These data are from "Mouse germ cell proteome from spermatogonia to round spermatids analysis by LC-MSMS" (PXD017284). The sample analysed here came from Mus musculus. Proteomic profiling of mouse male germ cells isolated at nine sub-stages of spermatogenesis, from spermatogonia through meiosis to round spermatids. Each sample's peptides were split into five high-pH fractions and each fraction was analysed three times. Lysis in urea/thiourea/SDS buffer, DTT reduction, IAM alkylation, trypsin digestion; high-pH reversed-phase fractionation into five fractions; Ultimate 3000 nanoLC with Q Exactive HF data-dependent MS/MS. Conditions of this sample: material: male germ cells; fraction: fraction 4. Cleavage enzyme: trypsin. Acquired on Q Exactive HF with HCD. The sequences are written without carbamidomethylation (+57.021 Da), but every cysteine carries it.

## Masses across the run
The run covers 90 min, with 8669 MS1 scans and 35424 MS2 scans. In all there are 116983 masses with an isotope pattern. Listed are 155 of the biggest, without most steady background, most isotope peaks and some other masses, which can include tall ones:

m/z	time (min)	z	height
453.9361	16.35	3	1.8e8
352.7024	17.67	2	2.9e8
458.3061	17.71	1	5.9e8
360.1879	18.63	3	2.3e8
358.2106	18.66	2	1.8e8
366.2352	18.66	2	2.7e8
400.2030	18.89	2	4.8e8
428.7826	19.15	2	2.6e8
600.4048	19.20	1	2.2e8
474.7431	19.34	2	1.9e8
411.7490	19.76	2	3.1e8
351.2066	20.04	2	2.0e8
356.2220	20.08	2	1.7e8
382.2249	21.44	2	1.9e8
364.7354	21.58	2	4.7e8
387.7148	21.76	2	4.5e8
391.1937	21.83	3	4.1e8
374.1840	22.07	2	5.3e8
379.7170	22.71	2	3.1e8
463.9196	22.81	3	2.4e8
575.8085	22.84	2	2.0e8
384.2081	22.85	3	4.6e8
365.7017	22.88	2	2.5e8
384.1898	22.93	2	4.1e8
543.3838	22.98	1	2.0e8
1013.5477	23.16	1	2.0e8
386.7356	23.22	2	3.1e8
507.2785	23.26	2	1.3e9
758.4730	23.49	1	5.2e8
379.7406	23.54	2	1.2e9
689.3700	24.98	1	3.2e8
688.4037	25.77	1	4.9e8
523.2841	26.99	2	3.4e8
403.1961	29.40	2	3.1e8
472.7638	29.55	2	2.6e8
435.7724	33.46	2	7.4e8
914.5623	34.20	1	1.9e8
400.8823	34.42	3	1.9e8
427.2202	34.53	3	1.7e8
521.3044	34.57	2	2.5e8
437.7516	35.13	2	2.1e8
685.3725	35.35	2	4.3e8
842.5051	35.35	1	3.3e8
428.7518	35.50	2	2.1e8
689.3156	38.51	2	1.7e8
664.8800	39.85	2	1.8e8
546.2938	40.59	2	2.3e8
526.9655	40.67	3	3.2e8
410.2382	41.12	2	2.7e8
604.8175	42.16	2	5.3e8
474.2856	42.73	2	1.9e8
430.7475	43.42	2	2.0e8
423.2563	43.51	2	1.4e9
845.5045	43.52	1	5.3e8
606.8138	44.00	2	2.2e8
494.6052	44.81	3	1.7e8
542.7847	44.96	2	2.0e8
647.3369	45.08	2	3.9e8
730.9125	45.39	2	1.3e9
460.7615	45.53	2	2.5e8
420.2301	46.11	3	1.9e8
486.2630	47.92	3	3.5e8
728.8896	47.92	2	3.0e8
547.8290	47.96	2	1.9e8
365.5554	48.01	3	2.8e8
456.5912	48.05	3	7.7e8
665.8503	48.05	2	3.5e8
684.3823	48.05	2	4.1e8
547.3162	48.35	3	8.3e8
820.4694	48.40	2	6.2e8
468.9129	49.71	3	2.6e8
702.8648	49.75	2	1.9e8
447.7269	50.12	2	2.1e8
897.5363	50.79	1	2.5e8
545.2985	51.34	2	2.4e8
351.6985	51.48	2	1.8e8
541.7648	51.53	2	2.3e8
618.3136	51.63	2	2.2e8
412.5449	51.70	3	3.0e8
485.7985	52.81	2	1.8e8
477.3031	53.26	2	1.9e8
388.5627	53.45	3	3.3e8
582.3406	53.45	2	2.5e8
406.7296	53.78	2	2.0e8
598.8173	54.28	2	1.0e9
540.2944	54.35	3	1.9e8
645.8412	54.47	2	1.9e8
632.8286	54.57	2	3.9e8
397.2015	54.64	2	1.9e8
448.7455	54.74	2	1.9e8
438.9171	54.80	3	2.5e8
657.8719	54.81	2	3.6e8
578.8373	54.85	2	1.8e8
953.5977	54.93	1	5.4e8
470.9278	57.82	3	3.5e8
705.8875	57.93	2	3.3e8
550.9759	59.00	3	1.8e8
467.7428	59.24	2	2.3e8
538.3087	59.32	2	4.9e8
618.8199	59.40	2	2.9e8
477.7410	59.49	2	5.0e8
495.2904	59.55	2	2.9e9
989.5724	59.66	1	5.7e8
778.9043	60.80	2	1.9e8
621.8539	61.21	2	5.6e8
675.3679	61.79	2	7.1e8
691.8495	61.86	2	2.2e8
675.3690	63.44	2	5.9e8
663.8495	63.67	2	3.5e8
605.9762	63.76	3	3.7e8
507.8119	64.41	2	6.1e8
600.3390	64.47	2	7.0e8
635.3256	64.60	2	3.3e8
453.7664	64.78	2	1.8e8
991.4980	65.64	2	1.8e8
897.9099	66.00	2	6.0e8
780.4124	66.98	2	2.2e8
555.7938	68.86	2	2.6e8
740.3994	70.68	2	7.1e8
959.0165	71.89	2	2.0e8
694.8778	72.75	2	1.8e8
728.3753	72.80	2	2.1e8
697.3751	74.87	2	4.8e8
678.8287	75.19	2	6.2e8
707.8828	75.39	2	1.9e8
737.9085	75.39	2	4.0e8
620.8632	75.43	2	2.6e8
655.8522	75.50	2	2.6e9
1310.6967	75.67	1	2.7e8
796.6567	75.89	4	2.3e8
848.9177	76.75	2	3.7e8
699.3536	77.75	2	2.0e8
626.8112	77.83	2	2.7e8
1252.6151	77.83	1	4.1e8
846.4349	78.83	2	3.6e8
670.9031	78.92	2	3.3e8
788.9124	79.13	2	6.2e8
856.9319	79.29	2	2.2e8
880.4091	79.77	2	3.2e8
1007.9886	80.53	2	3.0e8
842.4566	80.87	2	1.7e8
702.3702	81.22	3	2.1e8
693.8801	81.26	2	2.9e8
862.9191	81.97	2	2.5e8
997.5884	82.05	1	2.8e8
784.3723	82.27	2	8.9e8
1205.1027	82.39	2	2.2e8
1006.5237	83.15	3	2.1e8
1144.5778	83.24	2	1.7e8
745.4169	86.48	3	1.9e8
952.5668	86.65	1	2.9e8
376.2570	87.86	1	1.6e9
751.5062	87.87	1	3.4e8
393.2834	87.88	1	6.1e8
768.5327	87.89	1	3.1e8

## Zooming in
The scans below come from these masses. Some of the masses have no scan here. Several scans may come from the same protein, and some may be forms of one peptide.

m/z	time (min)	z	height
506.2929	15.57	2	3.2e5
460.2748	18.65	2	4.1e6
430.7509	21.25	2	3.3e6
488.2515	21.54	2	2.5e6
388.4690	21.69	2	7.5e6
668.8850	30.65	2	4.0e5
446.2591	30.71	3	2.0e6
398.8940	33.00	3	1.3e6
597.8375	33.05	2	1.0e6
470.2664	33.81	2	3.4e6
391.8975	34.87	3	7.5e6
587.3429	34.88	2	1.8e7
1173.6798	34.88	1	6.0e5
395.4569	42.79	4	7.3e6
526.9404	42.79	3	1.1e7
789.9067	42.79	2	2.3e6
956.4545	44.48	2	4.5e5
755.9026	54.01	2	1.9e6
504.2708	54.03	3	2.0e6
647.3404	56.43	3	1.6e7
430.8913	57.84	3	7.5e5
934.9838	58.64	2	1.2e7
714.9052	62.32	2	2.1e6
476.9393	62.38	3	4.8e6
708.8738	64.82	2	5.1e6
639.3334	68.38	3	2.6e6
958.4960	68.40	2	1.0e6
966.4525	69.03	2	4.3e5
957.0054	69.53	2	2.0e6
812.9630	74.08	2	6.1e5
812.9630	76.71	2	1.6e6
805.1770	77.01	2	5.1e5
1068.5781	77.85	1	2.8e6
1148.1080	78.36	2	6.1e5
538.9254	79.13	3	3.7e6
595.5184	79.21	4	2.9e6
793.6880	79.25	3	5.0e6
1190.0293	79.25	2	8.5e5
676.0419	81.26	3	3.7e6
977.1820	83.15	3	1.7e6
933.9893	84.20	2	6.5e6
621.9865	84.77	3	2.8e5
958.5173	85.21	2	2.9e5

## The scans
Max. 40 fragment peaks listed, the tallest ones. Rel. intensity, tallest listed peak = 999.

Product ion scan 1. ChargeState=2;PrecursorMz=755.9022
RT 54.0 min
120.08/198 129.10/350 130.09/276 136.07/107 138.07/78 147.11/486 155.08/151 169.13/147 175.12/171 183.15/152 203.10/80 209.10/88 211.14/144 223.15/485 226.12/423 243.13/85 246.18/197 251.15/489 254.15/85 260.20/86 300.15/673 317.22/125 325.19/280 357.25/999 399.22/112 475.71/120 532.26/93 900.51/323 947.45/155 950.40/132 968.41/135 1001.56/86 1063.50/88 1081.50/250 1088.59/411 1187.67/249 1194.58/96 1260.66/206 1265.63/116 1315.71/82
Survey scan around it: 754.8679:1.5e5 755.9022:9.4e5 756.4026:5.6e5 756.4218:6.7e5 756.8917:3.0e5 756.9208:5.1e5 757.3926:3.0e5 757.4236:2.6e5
Fragment annotation: 147.11 = y1+, 246.18 = y2+, 317.22 = y3+, 1260.66 = y12+, 251.15 = b2+, 968.41 = b9+, 1081.50 = b10+, 1194.58 = b11+, 1265.63 = b12+, 129.10 = y1-H2O+, 130.09 = y1-NH3+, 532.26 = b5-H2O+, 950.40 = b9-H2O+, 475.71 = b9-H2O++, 1063.50 = b10-H2O+, 223.15 = a2+
Proposed peptide: HLGNQMEASLLAVK, probability 90%
Source protein: FYVE and coiled-coil domain-containing protein 1 (Fyco1, Q8VDC1)

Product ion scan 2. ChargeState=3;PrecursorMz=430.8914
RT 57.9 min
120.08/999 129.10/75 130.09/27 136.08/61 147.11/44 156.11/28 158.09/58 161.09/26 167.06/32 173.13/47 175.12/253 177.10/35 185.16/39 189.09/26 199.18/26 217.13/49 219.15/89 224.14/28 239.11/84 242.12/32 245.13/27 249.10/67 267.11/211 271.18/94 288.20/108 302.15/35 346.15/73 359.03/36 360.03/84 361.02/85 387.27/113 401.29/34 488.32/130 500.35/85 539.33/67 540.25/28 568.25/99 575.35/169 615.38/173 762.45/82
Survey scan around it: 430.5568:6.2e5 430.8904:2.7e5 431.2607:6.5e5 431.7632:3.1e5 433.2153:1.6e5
Fragment annotation: 175.12 = y1+, 288.20 = y2+, 387.27 = y3+, 488.32 = y4+, 575.35 = y5+, 267.11 = b2+, 568.25 = b5+, 158.09 = y1-NH3+, 271.18 = y2-NH3+, 249.10 = b2-H2O+, 346.15 = b3-H2O+, 239.11 = a2+, 540.25 = a5+, 161.09 = internal ST-CO, 189.09 = internal ST, 217.13 = internal PF-CO, 245.13 = internal PF, 302.15 = internal PFG, 120.08 = immonium F
Proposed peptide: HEPFGFSTVLR isolated at M+1, probability 99%
Source protein: Sortilin-related receptor (Sorl1, O88307)

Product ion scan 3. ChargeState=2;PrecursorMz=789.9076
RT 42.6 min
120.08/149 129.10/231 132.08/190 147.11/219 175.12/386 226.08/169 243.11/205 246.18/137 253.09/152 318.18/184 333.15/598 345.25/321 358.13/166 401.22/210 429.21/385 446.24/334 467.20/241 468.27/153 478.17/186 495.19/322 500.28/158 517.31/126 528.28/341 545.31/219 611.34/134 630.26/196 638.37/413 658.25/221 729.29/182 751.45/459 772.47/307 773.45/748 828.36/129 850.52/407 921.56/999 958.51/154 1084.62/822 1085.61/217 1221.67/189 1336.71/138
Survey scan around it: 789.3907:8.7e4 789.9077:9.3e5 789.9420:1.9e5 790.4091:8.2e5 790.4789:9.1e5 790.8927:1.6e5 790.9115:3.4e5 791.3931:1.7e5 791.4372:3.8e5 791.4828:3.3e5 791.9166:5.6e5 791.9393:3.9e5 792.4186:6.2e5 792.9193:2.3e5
Fragment annotation: 175.12 = y1+, 468.27 = y4+, 638.37 = y6+, 751.45 = y7+, 850.52 = y8+, 921.56 = y9+, 1084.62 = y10+, 1221.67 = y11+, 611.34 = y11++, 1336.71 = y12+, 243.11 = b2+, 358.13 = b3+, 495.19 = b4+, 658.25 = b5+, 729.29 = b6+, 828.36 = b7+, 226.08 = b2-NH3+, 478.17 = b4-NH3+, 467.20 = a4+, 630.26 = a5+, 253.09 = internal DH
Proposed peptide: NQDHYAVLGLGHVR, probability 99%
Source protein: DnaJ homolog subfamily C member 2 (Dnajc2, P54103)

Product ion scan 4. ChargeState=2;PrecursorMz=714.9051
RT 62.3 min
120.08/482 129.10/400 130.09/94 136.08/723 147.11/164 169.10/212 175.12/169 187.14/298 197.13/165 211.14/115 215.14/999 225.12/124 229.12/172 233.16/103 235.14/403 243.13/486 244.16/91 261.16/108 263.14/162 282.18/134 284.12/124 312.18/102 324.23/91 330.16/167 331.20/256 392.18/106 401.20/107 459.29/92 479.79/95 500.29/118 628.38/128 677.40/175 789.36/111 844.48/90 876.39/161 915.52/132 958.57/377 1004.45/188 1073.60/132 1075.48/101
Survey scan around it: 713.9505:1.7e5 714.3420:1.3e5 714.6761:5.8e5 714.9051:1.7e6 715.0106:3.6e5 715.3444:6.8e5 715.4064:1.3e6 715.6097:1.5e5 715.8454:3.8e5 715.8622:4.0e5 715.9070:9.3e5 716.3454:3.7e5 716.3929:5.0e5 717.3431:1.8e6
Fragment annotation: 147.11 = y1+, 331.20 = y3+, 459.29 = y4+, 677.40 = y6+, 958.57 = y9+, 479.79 = y9++, 1073.60 = y10+, 243.13 = b2+, 129.10 = y1-H2O+, 130.09 = y1-NH3+, 225.12 = b2-H2O+, 215.14 = a2+, 169.10 = internal PA, 229.12 = internal ID, 233.16 = internal LF-CO, 261.16 = internal LF, 282.18 = internal PAL, 284.12 = internal DPA, 500.29 = internal PALFA, 628.38 = internal PALFAK, 120.08 = immonium F
Proposed peptide: ELIDPALFAKPSK, probability 99%
Source protein: Splicing regulator SDE2 (Sde2, Q8K1J5)
Looks chimeric with: YVELFLNSTAGASGGAYEHR (3+), giving 175.12 = y1+, 263.14 = b2+, 392.18 = b3+, 789.36 = y7+, 876.39 = y8+, 1004.45 = y10+

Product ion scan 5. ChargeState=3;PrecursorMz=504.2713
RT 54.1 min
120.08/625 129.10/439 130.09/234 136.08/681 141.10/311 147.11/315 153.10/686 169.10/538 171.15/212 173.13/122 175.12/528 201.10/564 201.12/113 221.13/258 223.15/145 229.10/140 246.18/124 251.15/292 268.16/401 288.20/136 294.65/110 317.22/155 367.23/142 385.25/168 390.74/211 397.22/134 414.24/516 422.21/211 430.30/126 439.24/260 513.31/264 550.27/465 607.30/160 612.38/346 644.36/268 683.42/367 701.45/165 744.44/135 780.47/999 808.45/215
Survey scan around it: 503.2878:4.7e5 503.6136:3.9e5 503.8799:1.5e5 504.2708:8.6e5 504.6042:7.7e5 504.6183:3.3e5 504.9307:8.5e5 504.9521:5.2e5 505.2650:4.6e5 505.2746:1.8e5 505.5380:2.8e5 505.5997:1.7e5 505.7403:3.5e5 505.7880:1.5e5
Same neutral mass as scan 1, at another charge and at about the same time. The peaks in common include that scan's b2+, y1+, y2+ and y3+.
Fragment annotation: 147.11 = y1+, 246.18 = y2+, 317.22 = y3+, 430.30 = y4+, 701.45 = y7+, 251.15 = b2+, 422.21 = b4+, 550.27 = b5+, 129.10 = y1-H2O+, 130.09 = y1-NH3+, 223.15 = a2+
Proposed peptide: HLGNQMEASLLAVK, probability 99%
Source protein: FYVE and coiled-coil domain-containing protein 1 (Fyco1, Q8VDC1)

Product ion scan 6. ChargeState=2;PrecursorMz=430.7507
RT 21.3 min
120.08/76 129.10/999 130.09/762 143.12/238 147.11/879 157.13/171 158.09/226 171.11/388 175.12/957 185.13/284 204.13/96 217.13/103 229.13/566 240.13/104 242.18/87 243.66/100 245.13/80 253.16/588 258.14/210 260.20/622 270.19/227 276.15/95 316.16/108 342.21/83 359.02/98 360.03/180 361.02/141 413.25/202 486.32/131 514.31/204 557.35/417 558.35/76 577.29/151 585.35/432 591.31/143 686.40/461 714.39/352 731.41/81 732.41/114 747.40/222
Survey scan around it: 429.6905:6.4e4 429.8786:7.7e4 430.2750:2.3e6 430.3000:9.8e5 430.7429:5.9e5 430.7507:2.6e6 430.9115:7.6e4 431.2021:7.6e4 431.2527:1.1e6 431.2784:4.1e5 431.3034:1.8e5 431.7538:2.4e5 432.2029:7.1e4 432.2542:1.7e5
Fragment annotation: 147.11 = y1+, 276.15 = y2+, 591.31 = y5+, 270.19 = b2+, 514.31 = b4+, 585.35 = b5+, 714.39 = b6+, 129.10 = y1-H2O+, 130.09 = y1-NH3+, 258.14 = y2-H2O+, 253.16 = b2-NH3+, 486.32 = a4+, 557.35 = a5+, 686.40 = a6+, 316.16 = internal PFA, 120.08 = immonium F
Proposed peptide: IRPFAEK, probability 95%
Source protein: Lysine-specific demethylase 5A (Kdm5a, Q3UXZ9)

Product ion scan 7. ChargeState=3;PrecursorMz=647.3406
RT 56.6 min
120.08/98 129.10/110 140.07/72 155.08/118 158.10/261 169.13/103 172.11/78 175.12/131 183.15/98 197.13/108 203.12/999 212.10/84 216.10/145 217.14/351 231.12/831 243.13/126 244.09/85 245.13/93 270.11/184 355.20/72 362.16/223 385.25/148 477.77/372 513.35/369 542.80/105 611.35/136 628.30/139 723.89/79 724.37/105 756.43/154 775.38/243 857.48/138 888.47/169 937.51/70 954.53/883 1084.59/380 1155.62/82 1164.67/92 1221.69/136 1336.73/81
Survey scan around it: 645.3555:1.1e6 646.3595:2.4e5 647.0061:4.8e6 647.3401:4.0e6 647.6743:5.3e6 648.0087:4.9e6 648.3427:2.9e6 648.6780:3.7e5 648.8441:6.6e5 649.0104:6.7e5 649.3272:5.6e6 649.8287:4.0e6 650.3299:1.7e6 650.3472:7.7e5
Fragment annotation: none made
Proposed peptide: not identified

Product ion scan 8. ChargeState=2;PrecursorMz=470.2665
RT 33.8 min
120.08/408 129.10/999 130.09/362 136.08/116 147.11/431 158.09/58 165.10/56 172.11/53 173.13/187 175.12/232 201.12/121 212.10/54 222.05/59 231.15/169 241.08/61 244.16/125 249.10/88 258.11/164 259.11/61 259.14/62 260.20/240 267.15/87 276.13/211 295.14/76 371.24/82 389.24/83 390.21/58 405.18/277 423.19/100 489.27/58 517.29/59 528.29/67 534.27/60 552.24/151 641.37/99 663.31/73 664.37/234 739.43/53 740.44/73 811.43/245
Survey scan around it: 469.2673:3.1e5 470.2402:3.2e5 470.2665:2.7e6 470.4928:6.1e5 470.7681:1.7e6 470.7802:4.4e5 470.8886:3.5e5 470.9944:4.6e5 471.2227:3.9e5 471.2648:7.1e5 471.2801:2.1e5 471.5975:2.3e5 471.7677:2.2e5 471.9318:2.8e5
Fragment annotation: 147.11 = y1+, 260.20 = y2+, 389.24 = y3+, 517.29 = y4+, 664.37 = y5+, 811.43 = y6+, 129.10 = y1-H2O+, 130.09 = y1-NH3+, 259.14 = b2-NH3+, 534.27 = b4-NH3+, 267.15 = b4-H2O++, 663.31 = b5-NH3+, 405.18 = internal FQE, 552.24 = internal FFQE, 120.08 = immonium F
Proposed peptide: KFFQEIK, probability 99%
Source protein: UBX domain-containing protein 6 (Ubxn6, Q99PL6)

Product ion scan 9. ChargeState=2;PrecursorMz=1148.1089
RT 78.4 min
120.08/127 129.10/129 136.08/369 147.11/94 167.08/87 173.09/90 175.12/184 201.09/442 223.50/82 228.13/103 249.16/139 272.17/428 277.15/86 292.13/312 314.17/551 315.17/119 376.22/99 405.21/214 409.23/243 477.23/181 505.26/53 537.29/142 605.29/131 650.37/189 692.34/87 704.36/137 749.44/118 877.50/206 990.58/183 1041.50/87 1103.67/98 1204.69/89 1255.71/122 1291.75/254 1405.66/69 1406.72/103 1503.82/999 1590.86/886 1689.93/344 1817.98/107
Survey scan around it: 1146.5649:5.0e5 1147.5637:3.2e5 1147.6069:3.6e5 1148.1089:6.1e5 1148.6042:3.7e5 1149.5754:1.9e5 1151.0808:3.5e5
Fragment annotation: 175.12 = y1+, 272.17 = y2+, 409.23 = y3+, 537.29 = y4+, 650.37 = y5+, 749.44 = y6+, 877.50 = y7+, 990.58 = y8+, 1103.67 = y9+, 1291.75 = y11+, 1503.82 = y13+, 1590.86 = y14+, 1689.93 = y15+, 1817.98 = y16+, 201.09 = b2+, 314.17 = b3+, 477.23 = b4+, 605.29 = b5+, 704.36 = b6+, 173.09 = a2+, 228.13 = internal QV, 249.16 = internal LY-CO, 277.15 = internal LY, 292.13 = internal YQ, 405.21 = internal LYQ, 136.08 = immonium Y
Proposed peptide: AELYQVSPDSTLLQVLQHPR isolated at M+1, probability 99%
Source protein: Tetratricopeptide repeat protein 4 (Ttc4, Q8R3H9)

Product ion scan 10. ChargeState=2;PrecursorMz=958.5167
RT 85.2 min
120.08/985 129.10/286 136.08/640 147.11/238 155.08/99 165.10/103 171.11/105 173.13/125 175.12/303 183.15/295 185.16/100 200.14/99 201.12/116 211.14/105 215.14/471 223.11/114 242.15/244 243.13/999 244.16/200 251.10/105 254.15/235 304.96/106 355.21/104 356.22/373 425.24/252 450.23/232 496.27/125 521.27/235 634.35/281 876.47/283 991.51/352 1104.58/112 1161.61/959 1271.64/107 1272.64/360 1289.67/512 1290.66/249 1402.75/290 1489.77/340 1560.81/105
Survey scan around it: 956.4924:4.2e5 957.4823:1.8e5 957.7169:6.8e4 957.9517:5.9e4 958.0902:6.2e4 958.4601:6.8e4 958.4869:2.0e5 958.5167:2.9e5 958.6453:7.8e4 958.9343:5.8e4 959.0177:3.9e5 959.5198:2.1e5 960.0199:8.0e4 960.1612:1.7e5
Fragment annotation: 175.12 = y1+, 450.23 = y4+, 521.27 = y5+, 634.35 = y6+, 876.47 = y8+, 991.51 = y9+, 1104.58 = y10+, 1161.61 = y11+, 1289.67 = y12+, 1402.75 = y13+, 1489.77 = y14+, 1560.81 = y15+, 243.13 = b2+, 356.22 = b3+, 1271.64 = y12-H2O+, 1272.64 = y12-NH3+, 496.27 = b5-H2O+, 215.14 = a2+, 171.11 = internal GL, 173.13 = internal SL-CO, 201.12 = internal SL, 242.15 = internal LQ
Proposed peptide: LELASLQGLN(deam)EILASSTR, probability 99%
Source protein: DnaJ homolog subfamily C member 2 (Dnajc2, P54103)

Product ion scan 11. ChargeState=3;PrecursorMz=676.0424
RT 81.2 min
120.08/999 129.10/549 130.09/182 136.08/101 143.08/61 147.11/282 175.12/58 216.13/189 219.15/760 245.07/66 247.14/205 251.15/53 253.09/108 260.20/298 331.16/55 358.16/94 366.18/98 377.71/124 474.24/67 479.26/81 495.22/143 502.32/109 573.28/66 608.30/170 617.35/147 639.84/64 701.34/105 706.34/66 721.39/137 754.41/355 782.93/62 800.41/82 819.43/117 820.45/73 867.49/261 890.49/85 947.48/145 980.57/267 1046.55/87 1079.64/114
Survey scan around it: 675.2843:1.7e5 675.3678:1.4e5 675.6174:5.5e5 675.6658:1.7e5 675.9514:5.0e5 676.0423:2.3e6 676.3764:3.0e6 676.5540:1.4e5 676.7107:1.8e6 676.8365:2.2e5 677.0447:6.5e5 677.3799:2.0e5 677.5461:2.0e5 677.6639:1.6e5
Fragment annotation: 147.11 = y1+, 260.20 = y2+, 502.32 = y4+, 617.35 = y5+, 754.41 = y6+, 377.71 = y6++, 867.49 = y7+, 980.57 = y8+, 1079.64 = y9+, 782.93 = y13++, 890.49 = y15++, 247.14 = b2+, 706.34 = b6+, 819.43 = b7+, 947.48 = b8+, 474.24 = b8++, 1046.55 = b9+, 129.10 = y1-H2O+, 130.09 = y1-NH3+, 219.15 = a2+, 216.13 = internal SK, 245.07 = internal DE, 251.15 = internal LH, 253.09 = internal HD, 331.16 = internal SKD, 358.16 = internal DEL, 366.18 = internal LHD, 479.26 = internal LLHD, 495.22 = internal HDLE, 120.08 = immonium F
Proposed peptide: FVSKDELQVLLHDLELK, probability 99%
Source protein: SUN domain-containing protein 1 (Sun1, Q9D666)

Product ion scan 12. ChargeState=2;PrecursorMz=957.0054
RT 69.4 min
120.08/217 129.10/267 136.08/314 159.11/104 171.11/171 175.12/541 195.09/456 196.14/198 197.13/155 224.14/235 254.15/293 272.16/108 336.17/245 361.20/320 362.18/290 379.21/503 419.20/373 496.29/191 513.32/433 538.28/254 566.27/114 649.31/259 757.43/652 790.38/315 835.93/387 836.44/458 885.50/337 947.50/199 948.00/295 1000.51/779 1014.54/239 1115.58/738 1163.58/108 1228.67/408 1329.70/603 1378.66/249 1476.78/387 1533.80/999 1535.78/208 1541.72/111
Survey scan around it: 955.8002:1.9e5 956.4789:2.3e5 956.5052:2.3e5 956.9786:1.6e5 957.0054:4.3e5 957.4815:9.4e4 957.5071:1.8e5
Fragment annotation: 175.12 = y1+, 513.32 = y4+, 757.43 = y6+, 885.50 = y7+, 1014.54 = y8+, 1115.58 = y9+, 1228.67 = y10+, 1329.70 = y11+, 1476.78 = y12+, 1533.80 = y13+, 835.93 = y14++, 379.21 = b3+, 496.29 = y4-NH3+, 224.14 = b2-H2O+, 361.20 = b3-H2O+, 362.18 = b3-NH3+, 419.20 = b4-NH3+, 566.27 = b5-NH3+, 947.50 = precursor-H2O++, 948.00 = precursor-NH3++, 195.09 = internal HG, 120.08 = immonium F, 836.44 = y14++ 13C
Proposed peptide: QLHGFTITEQPFPLQR isolated at M+1, probability 99%
Source protein: Centrosomal protein of 55 kDa (Cep55, Q8BT07)

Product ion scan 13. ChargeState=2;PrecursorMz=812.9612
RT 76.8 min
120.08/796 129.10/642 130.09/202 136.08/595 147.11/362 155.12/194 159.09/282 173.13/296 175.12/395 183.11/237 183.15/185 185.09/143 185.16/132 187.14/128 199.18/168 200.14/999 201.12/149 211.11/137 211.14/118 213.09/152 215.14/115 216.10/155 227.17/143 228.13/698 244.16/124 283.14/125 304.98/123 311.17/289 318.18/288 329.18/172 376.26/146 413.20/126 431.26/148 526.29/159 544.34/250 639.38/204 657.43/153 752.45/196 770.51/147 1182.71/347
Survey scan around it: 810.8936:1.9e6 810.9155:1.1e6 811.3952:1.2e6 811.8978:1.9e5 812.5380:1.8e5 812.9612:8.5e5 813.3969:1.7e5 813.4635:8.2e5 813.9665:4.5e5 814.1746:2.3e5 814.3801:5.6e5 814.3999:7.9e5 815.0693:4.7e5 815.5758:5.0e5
Fragment annotation: 147.11 = y1+, 318.18 = y3+, 431.26 = y4+, 544.34 = y5+, 657.43 = y6+, 770.51 = y7+, 1182.71 = y11+, 228.13 = b2+, 329.18 = b3+, 129.10 = y1-H2O+, 130.09 = y1-NH3+, 211.11 = b2-NH3+, 311.17 = b3-H2O+, 200.14 = a2+, 173.13 = internal TV-CO, 183.11 = internal TV-H2O, 185.09 = internal PN(deam)-CO, 187.14 = internal LT-CO, 199.18 = internal II-CO, 201.12 = internal TV, 213.09 = internal PN(deam), 215.14 = internal LT, 216.10 = internal TN, 227.17 = internal II, 413.20 = internal PN(deam)TV, 526.29 = internal PN(deam)TVI
Proposed peptide: NLTNPN(deam)TVIILIGNK, probability 90%
Source protein: Ras-related protein Rab-14 (Rab14, Q91V41)

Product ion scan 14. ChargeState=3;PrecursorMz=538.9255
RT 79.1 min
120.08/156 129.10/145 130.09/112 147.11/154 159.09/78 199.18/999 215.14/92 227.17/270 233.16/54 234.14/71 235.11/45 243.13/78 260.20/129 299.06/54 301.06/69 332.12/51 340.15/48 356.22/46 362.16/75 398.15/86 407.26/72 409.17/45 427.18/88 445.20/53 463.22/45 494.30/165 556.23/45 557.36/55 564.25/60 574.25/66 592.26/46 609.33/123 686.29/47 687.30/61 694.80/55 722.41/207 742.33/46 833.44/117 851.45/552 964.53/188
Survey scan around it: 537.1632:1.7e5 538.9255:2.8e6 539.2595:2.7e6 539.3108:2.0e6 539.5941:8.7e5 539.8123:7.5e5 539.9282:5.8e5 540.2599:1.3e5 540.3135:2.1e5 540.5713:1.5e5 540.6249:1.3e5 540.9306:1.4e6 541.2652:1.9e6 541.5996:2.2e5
Fragment annotation: 147.11 = y1+, 234.14 = y2+, 694.80 = y12++, 227.17 = b2+, 129.10 = y1-H2O+, 130.09 = y1-NH3+, 686.29 = y12-NH3++, 742.33 = y13-H2O++, 199.18 = a2+, 159.09 = immonium W
Proposed peptide: LLDNWDTLASTLSK and a calcium ion in place of two protons (+37.947 Da), position not fixed by the fragments, probability 40%
Source protein: Apolipoprotein A-I (APOA1, P15497, Bos taurus), a common contaminant, if the peptide is right

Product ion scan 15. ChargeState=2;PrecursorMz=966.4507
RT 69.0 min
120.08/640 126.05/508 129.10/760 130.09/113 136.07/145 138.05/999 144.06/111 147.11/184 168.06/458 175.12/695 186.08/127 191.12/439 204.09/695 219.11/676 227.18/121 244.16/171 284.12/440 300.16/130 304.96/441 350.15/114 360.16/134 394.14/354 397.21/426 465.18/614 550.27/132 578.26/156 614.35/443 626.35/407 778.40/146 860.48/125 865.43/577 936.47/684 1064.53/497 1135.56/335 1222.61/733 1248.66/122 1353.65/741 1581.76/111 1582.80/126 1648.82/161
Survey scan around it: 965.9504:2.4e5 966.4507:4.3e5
Fragment annotation: 175.12 = y1+, 778.40 = y8+, 865.43 = y9+, 936.47 = y10+, 1064.53 = y11+, 1135.56 = y12+, 1222.61 = y13+, 1353.65 = y14+, 1581.76 = y16+, 219.11 = b2+, 350.15 = b3+, 465.18 = b4+, 578.26 = b5+, 191.12 = a2+, 550.27 = a5+, 360.16 = internal MDI, 394.14 = internal FMD, 120.08 = immonium F
Proposed peptide: AFMDIMSAQASSGSTSALR isolated at M+1, probability 99%
Source protein: RRP12-like protein (Rrp12, Q6P5B0)

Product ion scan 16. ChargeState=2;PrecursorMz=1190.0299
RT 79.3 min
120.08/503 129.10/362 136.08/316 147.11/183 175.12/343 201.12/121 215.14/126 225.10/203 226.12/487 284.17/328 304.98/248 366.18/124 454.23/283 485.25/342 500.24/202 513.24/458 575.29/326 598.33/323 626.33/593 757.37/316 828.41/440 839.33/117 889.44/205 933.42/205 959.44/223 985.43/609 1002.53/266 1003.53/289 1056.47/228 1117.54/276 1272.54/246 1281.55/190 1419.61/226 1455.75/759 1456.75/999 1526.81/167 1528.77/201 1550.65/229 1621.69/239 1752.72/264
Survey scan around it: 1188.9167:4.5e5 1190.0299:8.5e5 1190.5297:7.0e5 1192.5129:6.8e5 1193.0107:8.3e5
Fragment annotation: 147.11 = y1+, 284.17 = y2+, 500.24 = y4+, 985.43 = y8+, 1056.47 = y9+, 1272.54 = y11+, 1419.61 = y12+, 1550.65 = y13+, 1621.69 = y14+, 1752.72 = y15+, 933.42 = y16++, 513.24 = b4+, 626.33 = b5+, 757.37 = b6+, 828.41 = b7+, 959.44 = b8+, 129.10 = y1-H2O+, 485.25 = a4+, 598.33 = a5+, 366.18 = internal IDH, 120.08 = immonium F
Proposed peptide: FIDHLMAMFSEAPSWDSEHK isolated at M+1, probability 99%
Source protein: Tetratricopeptide repeat protein 4 (Ttc4, Q8R3H9)

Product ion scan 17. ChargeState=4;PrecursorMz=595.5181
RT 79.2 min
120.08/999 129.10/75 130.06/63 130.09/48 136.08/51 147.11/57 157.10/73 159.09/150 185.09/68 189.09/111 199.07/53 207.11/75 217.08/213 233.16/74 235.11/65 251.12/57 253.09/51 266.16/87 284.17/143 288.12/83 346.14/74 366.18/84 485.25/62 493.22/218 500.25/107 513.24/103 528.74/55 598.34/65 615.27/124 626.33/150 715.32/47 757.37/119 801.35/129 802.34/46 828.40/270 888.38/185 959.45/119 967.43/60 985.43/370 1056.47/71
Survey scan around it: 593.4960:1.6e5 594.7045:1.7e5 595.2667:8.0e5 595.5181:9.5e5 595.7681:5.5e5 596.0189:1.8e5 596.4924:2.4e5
Fragment annotation: 147.11 = y1+, 284.17 = y2+, 207.11 = y3++, 500.25 = y4+, 615.27 = y5+, 801.35 = y6+, 888.38 = y7+, 985.43 = y8+, 493.22 = y8++, 1056.47 = y9+, 528.74 = y9++, 513.24 = b4+, 626.33 = b5+, 757.37 = b6+, 828.40 = b7+, 959.45 = b8+, 129.10 = y1-H2O+, 130.09 = y1-NH3+, 266.16 = y2-H2O+, 967.43 = y8-H2O+, 802.34 = y14-H2O++, 233.16 = a2+, 485.25 = a4+, 598.34 = a5+, 157.10 = internal PS-CO, 185.09 = internal PS, 235.11 = internal FS, 253.09 = internal DH, 288.12 = internal SEA, 366.18 = internal IDH, 120.08 = immonium F, 159.09 = immonium W
Proposed peptide: FIDHLMAMFSEAPSWDSEHK isolated at M+1, probability 99%
Source protein: Tetratricopeptide repeat protein 4 (Ttc4, Q8R3H9)

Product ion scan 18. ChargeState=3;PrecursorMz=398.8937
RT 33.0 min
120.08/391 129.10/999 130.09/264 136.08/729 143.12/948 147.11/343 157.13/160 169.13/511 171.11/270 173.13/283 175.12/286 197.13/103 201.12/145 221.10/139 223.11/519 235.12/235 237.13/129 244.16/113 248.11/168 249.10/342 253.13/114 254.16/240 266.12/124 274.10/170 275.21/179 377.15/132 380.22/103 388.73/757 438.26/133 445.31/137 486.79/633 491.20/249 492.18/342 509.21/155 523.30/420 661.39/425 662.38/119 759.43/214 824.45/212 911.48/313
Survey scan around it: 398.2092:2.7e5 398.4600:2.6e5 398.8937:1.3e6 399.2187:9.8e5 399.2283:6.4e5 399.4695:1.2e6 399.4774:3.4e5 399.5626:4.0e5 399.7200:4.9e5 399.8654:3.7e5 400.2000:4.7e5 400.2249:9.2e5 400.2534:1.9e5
Fragment annotation: 147.11 = y1+, 275.21 = y2+, 445.31 = y4+, 661.39 = y6+, 824.45 = y7+, 911.48 = y8+, 171.11 = b2+, 129.10 = y1-H2O+, 130.09 = y1-NH3+, 143.12 = a2+, 274.10 = internal SEG, 136.08 = immonium Y
Proposed peptide: AVLSYSEGLKK, probability 99%
Source protein: Tetratricopeptide repeat protein 4 (Ttc4, Q8R3H9)

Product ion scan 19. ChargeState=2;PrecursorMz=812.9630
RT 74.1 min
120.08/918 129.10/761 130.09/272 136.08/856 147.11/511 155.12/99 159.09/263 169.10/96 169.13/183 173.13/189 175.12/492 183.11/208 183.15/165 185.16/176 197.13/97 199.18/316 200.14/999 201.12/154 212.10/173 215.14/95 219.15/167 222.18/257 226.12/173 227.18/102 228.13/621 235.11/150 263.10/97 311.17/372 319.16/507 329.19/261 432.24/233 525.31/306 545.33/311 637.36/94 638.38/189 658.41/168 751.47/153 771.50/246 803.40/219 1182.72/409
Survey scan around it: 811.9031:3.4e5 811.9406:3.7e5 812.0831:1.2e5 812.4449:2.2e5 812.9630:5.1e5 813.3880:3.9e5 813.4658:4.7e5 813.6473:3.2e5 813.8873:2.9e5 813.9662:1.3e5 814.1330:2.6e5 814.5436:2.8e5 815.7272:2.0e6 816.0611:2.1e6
The same precursor as scan 13, but 3 min earlier. A modification may sit on another residue here, which would move the fragments between the two sites. Shared peaks include scan 13's b2+, y1+ and y11+.
Fragment annotation: 147.11 = y1+, 319.16 = y3+, 432.24 = y4+, 545.33 = y5+, 658.41 = y6+, 771.50 = y7+, 1182.72 = y11+, 228.13 = b2+, 129.10 = y1-H2O+, 130.09 = y1-NH3+, 311.17 = b3-H2O+, 200.14 = a2+, 173.13 = internal TV-CO, 183.11 = internal TV-H2O, 197.13 = internal LT-H2O, 199.18 = internal II-CO, 201.12 = internal TV, 212.10 = internal NP, 215.14 = internal LT, 227.18 = internal II, 638.38 = internal PNTVII
Proposed peptide: NLTNPNTVIILIGN(deam)K, probability 98%
Source protein: Ras-related protein Rab-14 (Rab14, Q91V41)

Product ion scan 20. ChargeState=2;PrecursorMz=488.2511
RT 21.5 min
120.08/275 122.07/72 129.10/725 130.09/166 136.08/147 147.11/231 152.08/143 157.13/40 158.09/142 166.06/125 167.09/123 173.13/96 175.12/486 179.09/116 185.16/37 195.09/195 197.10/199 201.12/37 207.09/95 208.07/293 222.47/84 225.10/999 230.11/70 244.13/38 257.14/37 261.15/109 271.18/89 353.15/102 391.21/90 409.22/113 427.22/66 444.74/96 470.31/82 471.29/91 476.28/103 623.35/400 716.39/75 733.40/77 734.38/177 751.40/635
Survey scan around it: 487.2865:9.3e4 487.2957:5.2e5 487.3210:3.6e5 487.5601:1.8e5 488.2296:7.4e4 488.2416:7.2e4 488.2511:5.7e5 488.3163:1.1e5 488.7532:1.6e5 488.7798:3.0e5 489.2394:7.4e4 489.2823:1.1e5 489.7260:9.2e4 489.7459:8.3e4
Fragment annotation: 175.12 = y1+, 476.28 = y4+, 623.35 = y5+, 751.40 = y6+, 444.74 = y7++, 225.10 = b2+, 353.15 = b3+, 158.09 = y1-NH3+, 271.18 = y2-NH3+, 733.40 = y6-H2O+, 734.38 = y6-NH3+, 207.09 = b2-H2O+, 197.10 = a2+, 173.13 = internal SL-CO, 201.12 = internal SL, 120.08 = immonium F
Proposed peptide: SHQFTSLR, probability 99%
Source protein: Kinesin-like protein KIF1B (Kif1b, Q60575)

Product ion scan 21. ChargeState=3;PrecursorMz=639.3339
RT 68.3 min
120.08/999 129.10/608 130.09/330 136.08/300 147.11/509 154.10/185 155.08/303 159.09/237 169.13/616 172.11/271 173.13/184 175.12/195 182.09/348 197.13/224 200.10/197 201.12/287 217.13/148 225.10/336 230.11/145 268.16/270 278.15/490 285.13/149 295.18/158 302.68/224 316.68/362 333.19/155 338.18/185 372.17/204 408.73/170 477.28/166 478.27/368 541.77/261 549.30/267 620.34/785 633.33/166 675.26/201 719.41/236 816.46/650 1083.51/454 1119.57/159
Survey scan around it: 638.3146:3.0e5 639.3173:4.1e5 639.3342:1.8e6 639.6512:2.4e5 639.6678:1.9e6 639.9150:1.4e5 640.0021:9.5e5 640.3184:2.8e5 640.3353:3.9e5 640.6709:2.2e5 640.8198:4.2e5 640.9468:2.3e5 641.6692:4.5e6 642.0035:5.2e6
Fragment annotation: 147.11 = y1+, 278.15 = y2+, 478.27 = y4+, 549.30 = y5+, 620.34 = y6+, 719.41 = y7+, 816.46 = y8+, 408.73 = y8++, 1119.57 = y11+, 200.10 = b2+, 129.10 = y1-H2O+, 130.09 = y1-NH3+, 182.09 = b2-H2O+, 295.18 = b3-H2O+, 316.68 = b6-H2O++, 1083.51 = b10-NH3+, 541.77 = b10-H2O++, 172.11 = a2+, 633.33 = precursor-H2O+++, 169.13 = internal PV-CO, 173.13 = internal LS-CO, 197.13 = internal PV, 201.12 = internal LS, 225.10 = internal SH, 230.11 = internal AAS, 268.16 = internal PVA, 285.13 = internal HF, 338.18 = internal LSH, 372.17 = internal SHF, 120.08 = immonium F
Proposed peptide: QAILSHFSTDPVAASIMK, probability 99%
Source protein: UBX domain-containing protein 6 (Ubxn6, Q99PL6)

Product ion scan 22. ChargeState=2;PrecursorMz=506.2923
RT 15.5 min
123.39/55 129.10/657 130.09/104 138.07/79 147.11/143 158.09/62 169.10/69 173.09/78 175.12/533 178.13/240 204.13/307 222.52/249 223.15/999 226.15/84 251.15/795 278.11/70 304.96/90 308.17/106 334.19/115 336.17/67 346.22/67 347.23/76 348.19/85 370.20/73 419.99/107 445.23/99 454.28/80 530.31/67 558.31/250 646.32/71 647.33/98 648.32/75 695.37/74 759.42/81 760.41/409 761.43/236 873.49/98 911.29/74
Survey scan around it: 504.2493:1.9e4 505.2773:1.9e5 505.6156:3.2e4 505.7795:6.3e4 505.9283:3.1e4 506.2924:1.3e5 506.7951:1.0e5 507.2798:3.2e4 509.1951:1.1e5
Fragment annotation: 147.11 = y1+, 204.13 = y2+, 454.28 = y4+, 761.43 = y7+, 251.15 = b2+, 558.31 = b5+, 695.37 = b6+, 348.19 = b6++, 129.10 = y1-H2O+, 130.09 = y1-NH3+, 370.20 = b3-H2O+, 223.15 = a2+, 530.31 = a5+, 308.17 = internal HAV, 445.23 = internal HAVH
Proposed peptide: HLHAVHIGK, probability 99%
Source protein: Sortilin-related receptor (Sorl1, O88307)

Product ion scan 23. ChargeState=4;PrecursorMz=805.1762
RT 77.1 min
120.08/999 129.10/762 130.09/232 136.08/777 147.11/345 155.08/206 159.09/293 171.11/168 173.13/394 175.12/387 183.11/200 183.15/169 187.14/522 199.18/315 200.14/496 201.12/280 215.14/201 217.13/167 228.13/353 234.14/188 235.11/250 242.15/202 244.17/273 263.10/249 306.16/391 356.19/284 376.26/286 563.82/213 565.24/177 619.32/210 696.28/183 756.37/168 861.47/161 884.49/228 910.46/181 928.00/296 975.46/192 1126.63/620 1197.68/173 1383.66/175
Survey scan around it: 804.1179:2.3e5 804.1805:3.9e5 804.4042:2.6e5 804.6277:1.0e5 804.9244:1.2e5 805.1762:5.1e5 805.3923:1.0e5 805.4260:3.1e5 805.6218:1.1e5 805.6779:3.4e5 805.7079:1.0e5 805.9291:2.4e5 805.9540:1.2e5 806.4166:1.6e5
Fragment annotation: 175.12 = y1+, 1126.63 = y10+, 563.82 = y10++, 1197.68 = y11+, 228.13 = b2+, 356.19 = b3+, 200.14 = a2+, 159.09 = immonium W
Proposed peptide: NLQLSLNSEEEGVILGHWAPPVHTHGLIR isolated at M+1, probability 60%
Source protein: Sortilin-related receptor (Sorl1, O88307), if the peptide is right

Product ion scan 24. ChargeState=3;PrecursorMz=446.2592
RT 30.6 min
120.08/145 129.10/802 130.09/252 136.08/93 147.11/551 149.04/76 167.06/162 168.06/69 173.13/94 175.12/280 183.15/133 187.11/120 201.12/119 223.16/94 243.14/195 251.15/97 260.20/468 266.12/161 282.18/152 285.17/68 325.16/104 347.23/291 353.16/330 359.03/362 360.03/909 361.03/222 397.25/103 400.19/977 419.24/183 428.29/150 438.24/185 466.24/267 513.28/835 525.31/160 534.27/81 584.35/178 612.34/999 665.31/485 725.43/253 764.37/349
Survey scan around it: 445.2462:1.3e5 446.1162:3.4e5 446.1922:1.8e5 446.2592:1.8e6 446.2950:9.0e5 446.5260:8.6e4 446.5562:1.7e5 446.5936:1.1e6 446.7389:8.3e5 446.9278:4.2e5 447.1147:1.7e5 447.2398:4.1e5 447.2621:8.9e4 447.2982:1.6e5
Fragment annotation: 147.11 = y1+, 260.20 = y2+, 397.25 = y3+, 525.31 = y5+, 285.17 = b2+, 400.19 = b3+, 513.28 = b4+, 612.34 = b5+, 725.43 = b6+, 129.10 = y1-H2O+, 130.09 = y1-NH3+, 584.35 = a5+, 173.13 = internal LS-CO, 201.12 = internal LS, 223.16 = internal HI-CO, 251.15 = internal HI, 266.12 = internal GAH, 353.16 = internal SGAH
Proposed peptide: RQDIVLSGAHIK, probability 99%
Source protein: Kinesin-like protein KIF1B (Kif1b, Q60575)
Looks chimeric with: KVMDMIR (2+), giving 175.12 = y1+, 419.24 = y3+, 534.27 = y4+, 665.31 = y5+, 764.37 = y6+

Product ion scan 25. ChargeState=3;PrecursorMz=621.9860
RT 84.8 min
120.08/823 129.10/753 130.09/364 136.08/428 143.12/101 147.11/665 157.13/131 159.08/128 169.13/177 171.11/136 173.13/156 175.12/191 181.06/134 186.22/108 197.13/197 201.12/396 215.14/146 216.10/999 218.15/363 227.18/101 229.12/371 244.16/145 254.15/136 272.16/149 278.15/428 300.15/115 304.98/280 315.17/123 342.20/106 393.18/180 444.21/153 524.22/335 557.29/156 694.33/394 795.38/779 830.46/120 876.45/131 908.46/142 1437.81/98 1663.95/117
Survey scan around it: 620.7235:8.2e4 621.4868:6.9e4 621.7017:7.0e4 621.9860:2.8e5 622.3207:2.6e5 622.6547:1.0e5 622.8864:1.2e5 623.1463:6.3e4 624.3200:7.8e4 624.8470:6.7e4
Fragment annotation: 147.11 = y1+, 278.15 = y2+, 393.18 = y3+, 524.22 = y4+, 694.33 = y6+, 795.38 = y7+, 908.46 = y8+, 216.10 = b2+, 315.17 = b3+, 444.21 = b4+, 557.29 = b5+, 129.10 = y1-H2O+, 130.09 = y1-NH3+, 143.12 = internal GL-CO, 159.08 = internal AS, 171.11 = internal GL, 197.13 = internal LT-H2O, 201.12 = internal VE-CO, 215.14 = internal LT, 227.18 = internal IL, 229.12 = internal VE, 272.16 = internal LAS, 342.20 = internal VEI
Proposed peptide: SQVEILASQLTGLMDMK, probability 99%
Source protein: Sortilin-related receptor (Sorl1, O88307)

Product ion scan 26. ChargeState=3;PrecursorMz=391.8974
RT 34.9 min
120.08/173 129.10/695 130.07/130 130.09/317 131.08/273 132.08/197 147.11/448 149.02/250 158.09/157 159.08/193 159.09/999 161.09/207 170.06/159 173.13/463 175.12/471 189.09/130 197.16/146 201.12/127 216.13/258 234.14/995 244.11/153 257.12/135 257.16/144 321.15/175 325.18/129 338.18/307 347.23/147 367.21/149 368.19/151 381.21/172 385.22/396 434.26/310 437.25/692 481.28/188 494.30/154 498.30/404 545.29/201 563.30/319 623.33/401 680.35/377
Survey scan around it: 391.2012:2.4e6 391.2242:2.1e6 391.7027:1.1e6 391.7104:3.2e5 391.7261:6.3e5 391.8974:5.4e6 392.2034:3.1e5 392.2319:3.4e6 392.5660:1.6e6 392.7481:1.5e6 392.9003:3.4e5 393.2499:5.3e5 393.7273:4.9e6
Fragment annotation: 147.11 = y1+, 234.14 = y2+, 347.23 = y3+, 434.26 = y4+, 563.30 = y5+, 385.22 = b3+, 498.30 = b4+, 129.10 = y1-H2O+, 130.09 = y1-NH3+, 216.13 = y2-H2O+, 545.29 = y5-H2O+, 120.08 = b2-H2O++, 367.21 = b3-H2O+, 368.19 = b3-NH3+, 481.28 = b4-NH3+
Proposed peptide: KQQLLESLSK, probability 99%
Source protein: Centrosomal protein of 55 kDa (Cep55, Q8BT07)

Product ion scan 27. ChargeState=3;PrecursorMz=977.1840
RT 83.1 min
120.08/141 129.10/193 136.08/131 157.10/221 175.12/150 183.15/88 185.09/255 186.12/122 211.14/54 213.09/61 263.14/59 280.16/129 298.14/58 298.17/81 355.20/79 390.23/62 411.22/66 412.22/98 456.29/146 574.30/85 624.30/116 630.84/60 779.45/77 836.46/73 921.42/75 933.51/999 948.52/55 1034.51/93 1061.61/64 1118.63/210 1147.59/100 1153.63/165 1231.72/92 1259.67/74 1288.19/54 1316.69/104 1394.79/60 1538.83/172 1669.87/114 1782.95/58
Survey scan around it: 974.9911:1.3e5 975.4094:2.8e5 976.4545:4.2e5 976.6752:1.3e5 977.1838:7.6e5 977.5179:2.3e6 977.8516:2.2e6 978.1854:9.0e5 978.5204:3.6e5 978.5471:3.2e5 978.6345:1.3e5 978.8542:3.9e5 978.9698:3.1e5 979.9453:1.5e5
Fragment annotation: 175.12 = y1+, 456.29 = y4+, 779.45 = y7+, 390.23 = y7++, 836.46 = y8+, 933.51 = y9+, 1061.61 = y10+, 1118.63 = y11+, 1231.72 = y12+, 1394.79 = y13+, 1538.83 = y15+, 1669.87 = y16+, 1782.95 = y17+, 948.52 = y18++, 1153.63 = y22++, 1259.67 = y24++, 1288.19 = y25++, 1316.69 = y26++, 185.09 = b2+, 298.17 = b3+, 355.20 = b4+, 412.22 = b5+, 624.30 = b7+, 921.42 = b10+, 1034.51 = b11+, 1147.59 = b12+, 280.16 = b3-H2O+, 157.10 = a2+, 183.15 = internal PL-CO, 186.12 = internal GK, 211.14 = internal PL, 213.09 = internal PD, 298.14 = internal PAE, 411.22 = internal PAEL, 136.08 = immonium Y
Proposed peptide: SPLGGPDPAELLLMGSYLGKPGPPEPALR, probability 99%
Source protein: Nuclear envelope pore membrane protein POM 121 (Pom121, Q8K3Z9)

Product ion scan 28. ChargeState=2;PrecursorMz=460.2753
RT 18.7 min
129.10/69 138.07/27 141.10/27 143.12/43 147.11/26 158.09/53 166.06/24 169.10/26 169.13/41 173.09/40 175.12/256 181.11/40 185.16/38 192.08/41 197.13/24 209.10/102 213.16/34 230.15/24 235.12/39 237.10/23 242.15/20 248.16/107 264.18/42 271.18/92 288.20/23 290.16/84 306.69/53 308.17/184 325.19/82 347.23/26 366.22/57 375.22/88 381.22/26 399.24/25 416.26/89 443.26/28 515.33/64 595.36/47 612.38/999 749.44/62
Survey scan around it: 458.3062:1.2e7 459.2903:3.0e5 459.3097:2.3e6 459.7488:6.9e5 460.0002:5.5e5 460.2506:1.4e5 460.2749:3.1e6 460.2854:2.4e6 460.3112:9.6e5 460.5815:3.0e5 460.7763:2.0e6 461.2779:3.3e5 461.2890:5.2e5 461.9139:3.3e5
Fragment annotation: 175.12 = y1+, 288.20 = y2+, 416.26 = y3+, 515.33 = y4+, 612.38 = y5+, 306.69 = y5++, 749.44 = y6+, 375.22 = y6++, 308.17 = b3+, 158.09 = y1-NH3+, 271.18 = y2-NH3+, 399.24 = y3-NH3+, 595.36 = y5-NH3+, 290.16 = b3-H2O+, 143.12 = a2+, 169.13 = internal PV-CO, 181.11 = internal AH-CO, 197.13 = internal PV, 209.10 = internal AH, 235.12 = internal HP, 242.15 = internal QL, 325.19 = internal PVQ
Proposed peptide: VAHPVQLR, probability 99%
Source protein: Kinesin-like protein KIF1B (Kif1b, Q60575)

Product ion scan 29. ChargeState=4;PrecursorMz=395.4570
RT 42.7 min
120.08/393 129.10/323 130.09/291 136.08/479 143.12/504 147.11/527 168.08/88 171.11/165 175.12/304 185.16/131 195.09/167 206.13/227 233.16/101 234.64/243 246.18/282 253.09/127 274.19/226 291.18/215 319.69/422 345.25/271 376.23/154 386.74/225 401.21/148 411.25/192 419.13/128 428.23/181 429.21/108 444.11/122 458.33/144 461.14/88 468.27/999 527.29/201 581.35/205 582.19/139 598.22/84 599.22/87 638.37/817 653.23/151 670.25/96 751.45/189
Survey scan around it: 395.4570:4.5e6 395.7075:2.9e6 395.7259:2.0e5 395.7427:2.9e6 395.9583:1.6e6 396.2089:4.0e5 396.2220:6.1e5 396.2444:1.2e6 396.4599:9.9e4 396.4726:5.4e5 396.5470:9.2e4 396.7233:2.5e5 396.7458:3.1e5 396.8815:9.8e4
The same neutral mass as scan 3, at another charge and at about the same time. The peaks in common include that scan's y1+, y4+, y6+ and y7+.
Fragment annotation: 175.12 = y1+, 274.19 = y2+, 411.25 = y3+, 206.13 = y3++, 468.27 = y4+, 234.64 = y4++, 581.35 = y5+, 291.18 = y5++, 638.37 = y6+, 319.69 = y6++, 751.45 = y7+, 376.23 = y7++, 143.12 = internal AV-CO, 171.11 = internal AV, 195.09 = internal GH, 253.09 = internal DH, 136.08 = immonium Y
Proposed peptide: NQDHYAVLGLGHVR, probability 99%
Source protein: DnaJ homolog subfamily C member 2 (Dnajc2, P54103)

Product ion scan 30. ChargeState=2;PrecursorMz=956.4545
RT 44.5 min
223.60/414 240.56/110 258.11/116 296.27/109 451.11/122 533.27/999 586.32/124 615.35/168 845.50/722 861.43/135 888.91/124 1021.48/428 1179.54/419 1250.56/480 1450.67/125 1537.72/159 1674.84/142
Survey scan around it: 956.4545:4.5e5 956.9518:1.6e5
Fragment annotation: 533.27 = y5+, 861.43 = y9+, 1021.48 = y10+, 1179.54 = y12+, 1250.56 = y13+, 1450.67 = y15+, 1537.72 = y16+, 258.11 = b3-H2O+
Proposed peptide: TSSVSSLASACTGGIPSSSR, probability 90%
Source protein: Nuclear envelope pore membrane protein POM 121 (Pom121, Q8K3Z9)

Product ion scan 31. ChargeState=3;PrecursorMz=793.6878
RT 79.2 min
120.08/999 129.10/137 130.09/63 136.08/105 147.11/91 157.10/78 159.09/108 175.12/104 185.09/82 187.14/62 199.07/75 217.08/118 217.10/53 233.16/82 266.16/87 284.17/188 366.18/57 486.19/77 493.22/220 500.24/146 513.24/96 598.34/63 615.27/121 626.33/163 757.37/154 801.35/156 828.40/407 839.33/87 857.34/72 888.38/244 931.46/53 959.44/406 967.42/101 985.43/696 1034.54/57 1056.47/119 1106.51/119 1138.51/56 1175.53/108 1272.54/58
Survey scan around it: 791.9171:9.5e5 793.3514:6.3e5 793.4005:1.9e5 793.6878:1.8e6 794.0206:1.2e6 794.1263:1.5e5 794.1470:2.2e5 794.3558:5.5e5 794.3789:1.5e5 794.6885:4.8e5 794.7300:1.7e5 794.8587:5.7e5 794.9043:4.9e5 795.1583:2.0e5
Fragment annotation: 147.11 = y1+, 284.17 = y2+, 500.24 = y4+, 615.27 = y5+, 801.35 = y6+, 888.38 = y7+, 985.43 = y8+, 493.22 = y8++, 1056.47 = y9+, 1272.54 = y11+, 513.24 = b4+, 626.33 = b5+, 757.37 = b6+, 828.40 = b7+, 959.44 = b8+, 1106.51 = b9+, 129.10 = y1-H2O+, 130.09 = y1-NH3+, 266.16 = y2-H2O+, 967.42 = y8-H2O+, 1175.53 = b10-H2O+, 233.16 = a2+, 157.10 = internal PS-CO, 185.09 = internal PS, 486.19 = internal PSWD, 120.08 = immonium F, 159.09 = immonium W
Proposed peptide: FIDHLMAMFSEAPSWDSEHK isolated at M+1, probability 99%
Source protein: Tetratricopeptide repeat protein 4 (Ttc4, Q8R3H9)

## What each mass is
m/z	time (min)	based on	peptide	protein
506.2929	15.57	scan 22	HLHAVHIGK	Sorl1
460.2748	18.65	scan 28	VAHPVQLR	Kif1b
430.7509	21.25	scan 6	IRPFAEK	Kdm5a
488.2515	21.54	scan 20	SHQFTSLR	Kif1b
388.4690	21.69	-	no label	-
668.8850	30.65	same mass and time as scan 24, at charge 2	RQDIVLSGAHIK	Kif1b
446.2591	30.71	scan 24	RQDIVLSGAHIK	Kif1b
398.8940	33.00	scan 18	AVLSYSEGLKK	Ttc4
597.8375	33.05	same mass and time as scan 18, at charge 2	AVLSYSEGLKK	Ttc4
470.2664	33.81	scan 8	KFFQEIK	Ubxn6
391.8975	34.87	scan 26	KQQLLESLSK	Cep55
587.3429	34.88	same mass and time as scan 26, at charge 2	KQQLLESLSK	Cep55
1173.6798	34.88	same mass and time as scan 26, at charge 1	KQQLLESLSK	Cep55
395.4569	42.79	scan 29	NQDHYAVLGLGHVR	Dnajc2
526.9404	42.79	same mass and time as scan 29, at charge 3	NQDHYAVLGLGHVR	Dnajc2
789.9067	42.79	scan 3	NQDHYAVLGLGHVR	Dnajc2
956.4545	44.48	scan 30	TSSVSSLASACTGGIPSSSR	Pom121
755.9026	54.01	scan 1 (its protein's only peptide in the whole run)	HLGNQMEASLLAVK	Fyco1 (rests on one peptide)
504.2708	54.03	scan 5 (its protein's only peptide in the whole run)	HLGNQMEASLLAVK	Fyco1 (rests on one peptide)
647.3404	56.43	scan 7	no label	-
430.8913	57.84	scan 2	HEPFGFSTVLR isolated at M+1	Sorl1
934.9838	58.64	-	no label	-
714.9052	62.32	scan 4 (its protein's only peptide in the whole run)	ELIDPALFAKPSK	Sde2 (rests on one peptide)
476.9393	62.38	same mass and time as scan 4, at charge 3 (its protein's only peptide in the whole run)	ELIDPALFAKPSK	Sde2 (rests on one peptide)
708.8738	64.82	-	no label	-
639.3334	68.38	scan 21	QAILSHFSTDPVAASIMK	Ubxn6
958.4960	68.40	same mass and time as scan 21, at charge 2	QAILSHFSTDPVAASIMK	Ubxn6
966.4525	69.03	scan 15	AFMDIMSAQASSGSTSALR isolated at M+1	Rrp12
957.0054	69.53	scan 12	QLHGFTITEQPFPLQR isolated at M+1	Cep55
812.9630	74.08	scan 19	NLTNPNTVIILIGN(deam)K	Rab14
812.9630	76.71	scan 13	NLTNPN(deam)TVIILIGNK	Rab14
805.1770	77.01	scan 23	NLQLSLNSEEEGVILGHWAPPVHTHGLIR isolated at M+1 (uncertain)	Sorl1, if the peptide is right
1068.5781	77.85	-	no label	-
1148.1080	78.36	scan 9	AELYQVSPDSTLLQVLQHPR isolated at M+1	Ttc4
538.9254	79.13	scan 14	LLDNWDTLASTLSK and a calcium ion in place of two protons (+37.947 Da), position not fixed by the fragments (only a guess)	APOA1 of Bos taurus, a contaminant, if the peptide is right
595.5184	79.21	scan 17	FIDHLMAMFSEAPSWDSEHK isolated at M+1	Ttc4
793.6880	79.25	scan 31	FIDHLMAMFSEAPSWDSEHK isolated at M+1	Ttc4
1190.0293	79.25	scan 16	FIDHLMAMFSEAPSWDSEHK isolated at M+1	Ttc4
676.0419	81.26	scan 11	FVSKDELQVLLHDLELK	Sun1
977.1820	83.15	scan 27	SPLGGPDPAELLLMGSYLGKPGPPEPALR	Pom121
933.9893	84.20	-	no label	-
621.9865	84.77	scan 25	SQVEILASQLTGLMDMK	Sorl1
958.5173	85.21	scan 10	LELASLQGLN(deam)EILASSTR	Dnajc2

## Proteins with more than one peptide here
- Scans 2, 22 and 25: 3 peptides of Sortilin-related receptor (Sorl1, O88307). These scans cover residues 269-279, 992-1008 and 1938-1946 of its 2215 residues. Scan 23 may belong here too.
- Scans 3, 10 and 29: 2 peptides of DnaJ homolog subfamily C member 2 (Dnajc2, P54103). These scans cover residues 86-99 and 387-404 of its 621 residues.
- Scans 8 and 21: 2 peptides of UBX domain-containing protein 6 (Ubxn6, Q99PL6). These scans cover residues 3-9 and 143-160 of its 442 residues.
- Scans 9, 16, 17, 18 and 31: 3 peptides of Tetratricopeptide repeat protein 4 (Ttc4, Q8R3H9). These scans cover residues 98-108, 301-320 and 336-355 of its 386 residues.
- Scans 12 and 26: 2 peptides of Centrosomal protein of 55 kDa (Cep55, Q8BT07). These scans cover residues 114-123 and 398-413 of its 462 residues.
- Scans 20, 24 and 28: 3 peptides of Kinesin-like protein KIF1B (Kif1b, Q60575). These scans cover residues 566-577, 612-619 and 756-763 of its 1816 residues.
- Scans 27 and 30: 2 peptides of Nuclear envelope pore membrane protein POM 121 (Pom121, Q8K3Z9). These scans cover residues 116-144 and 365-384 of its 1200 residues.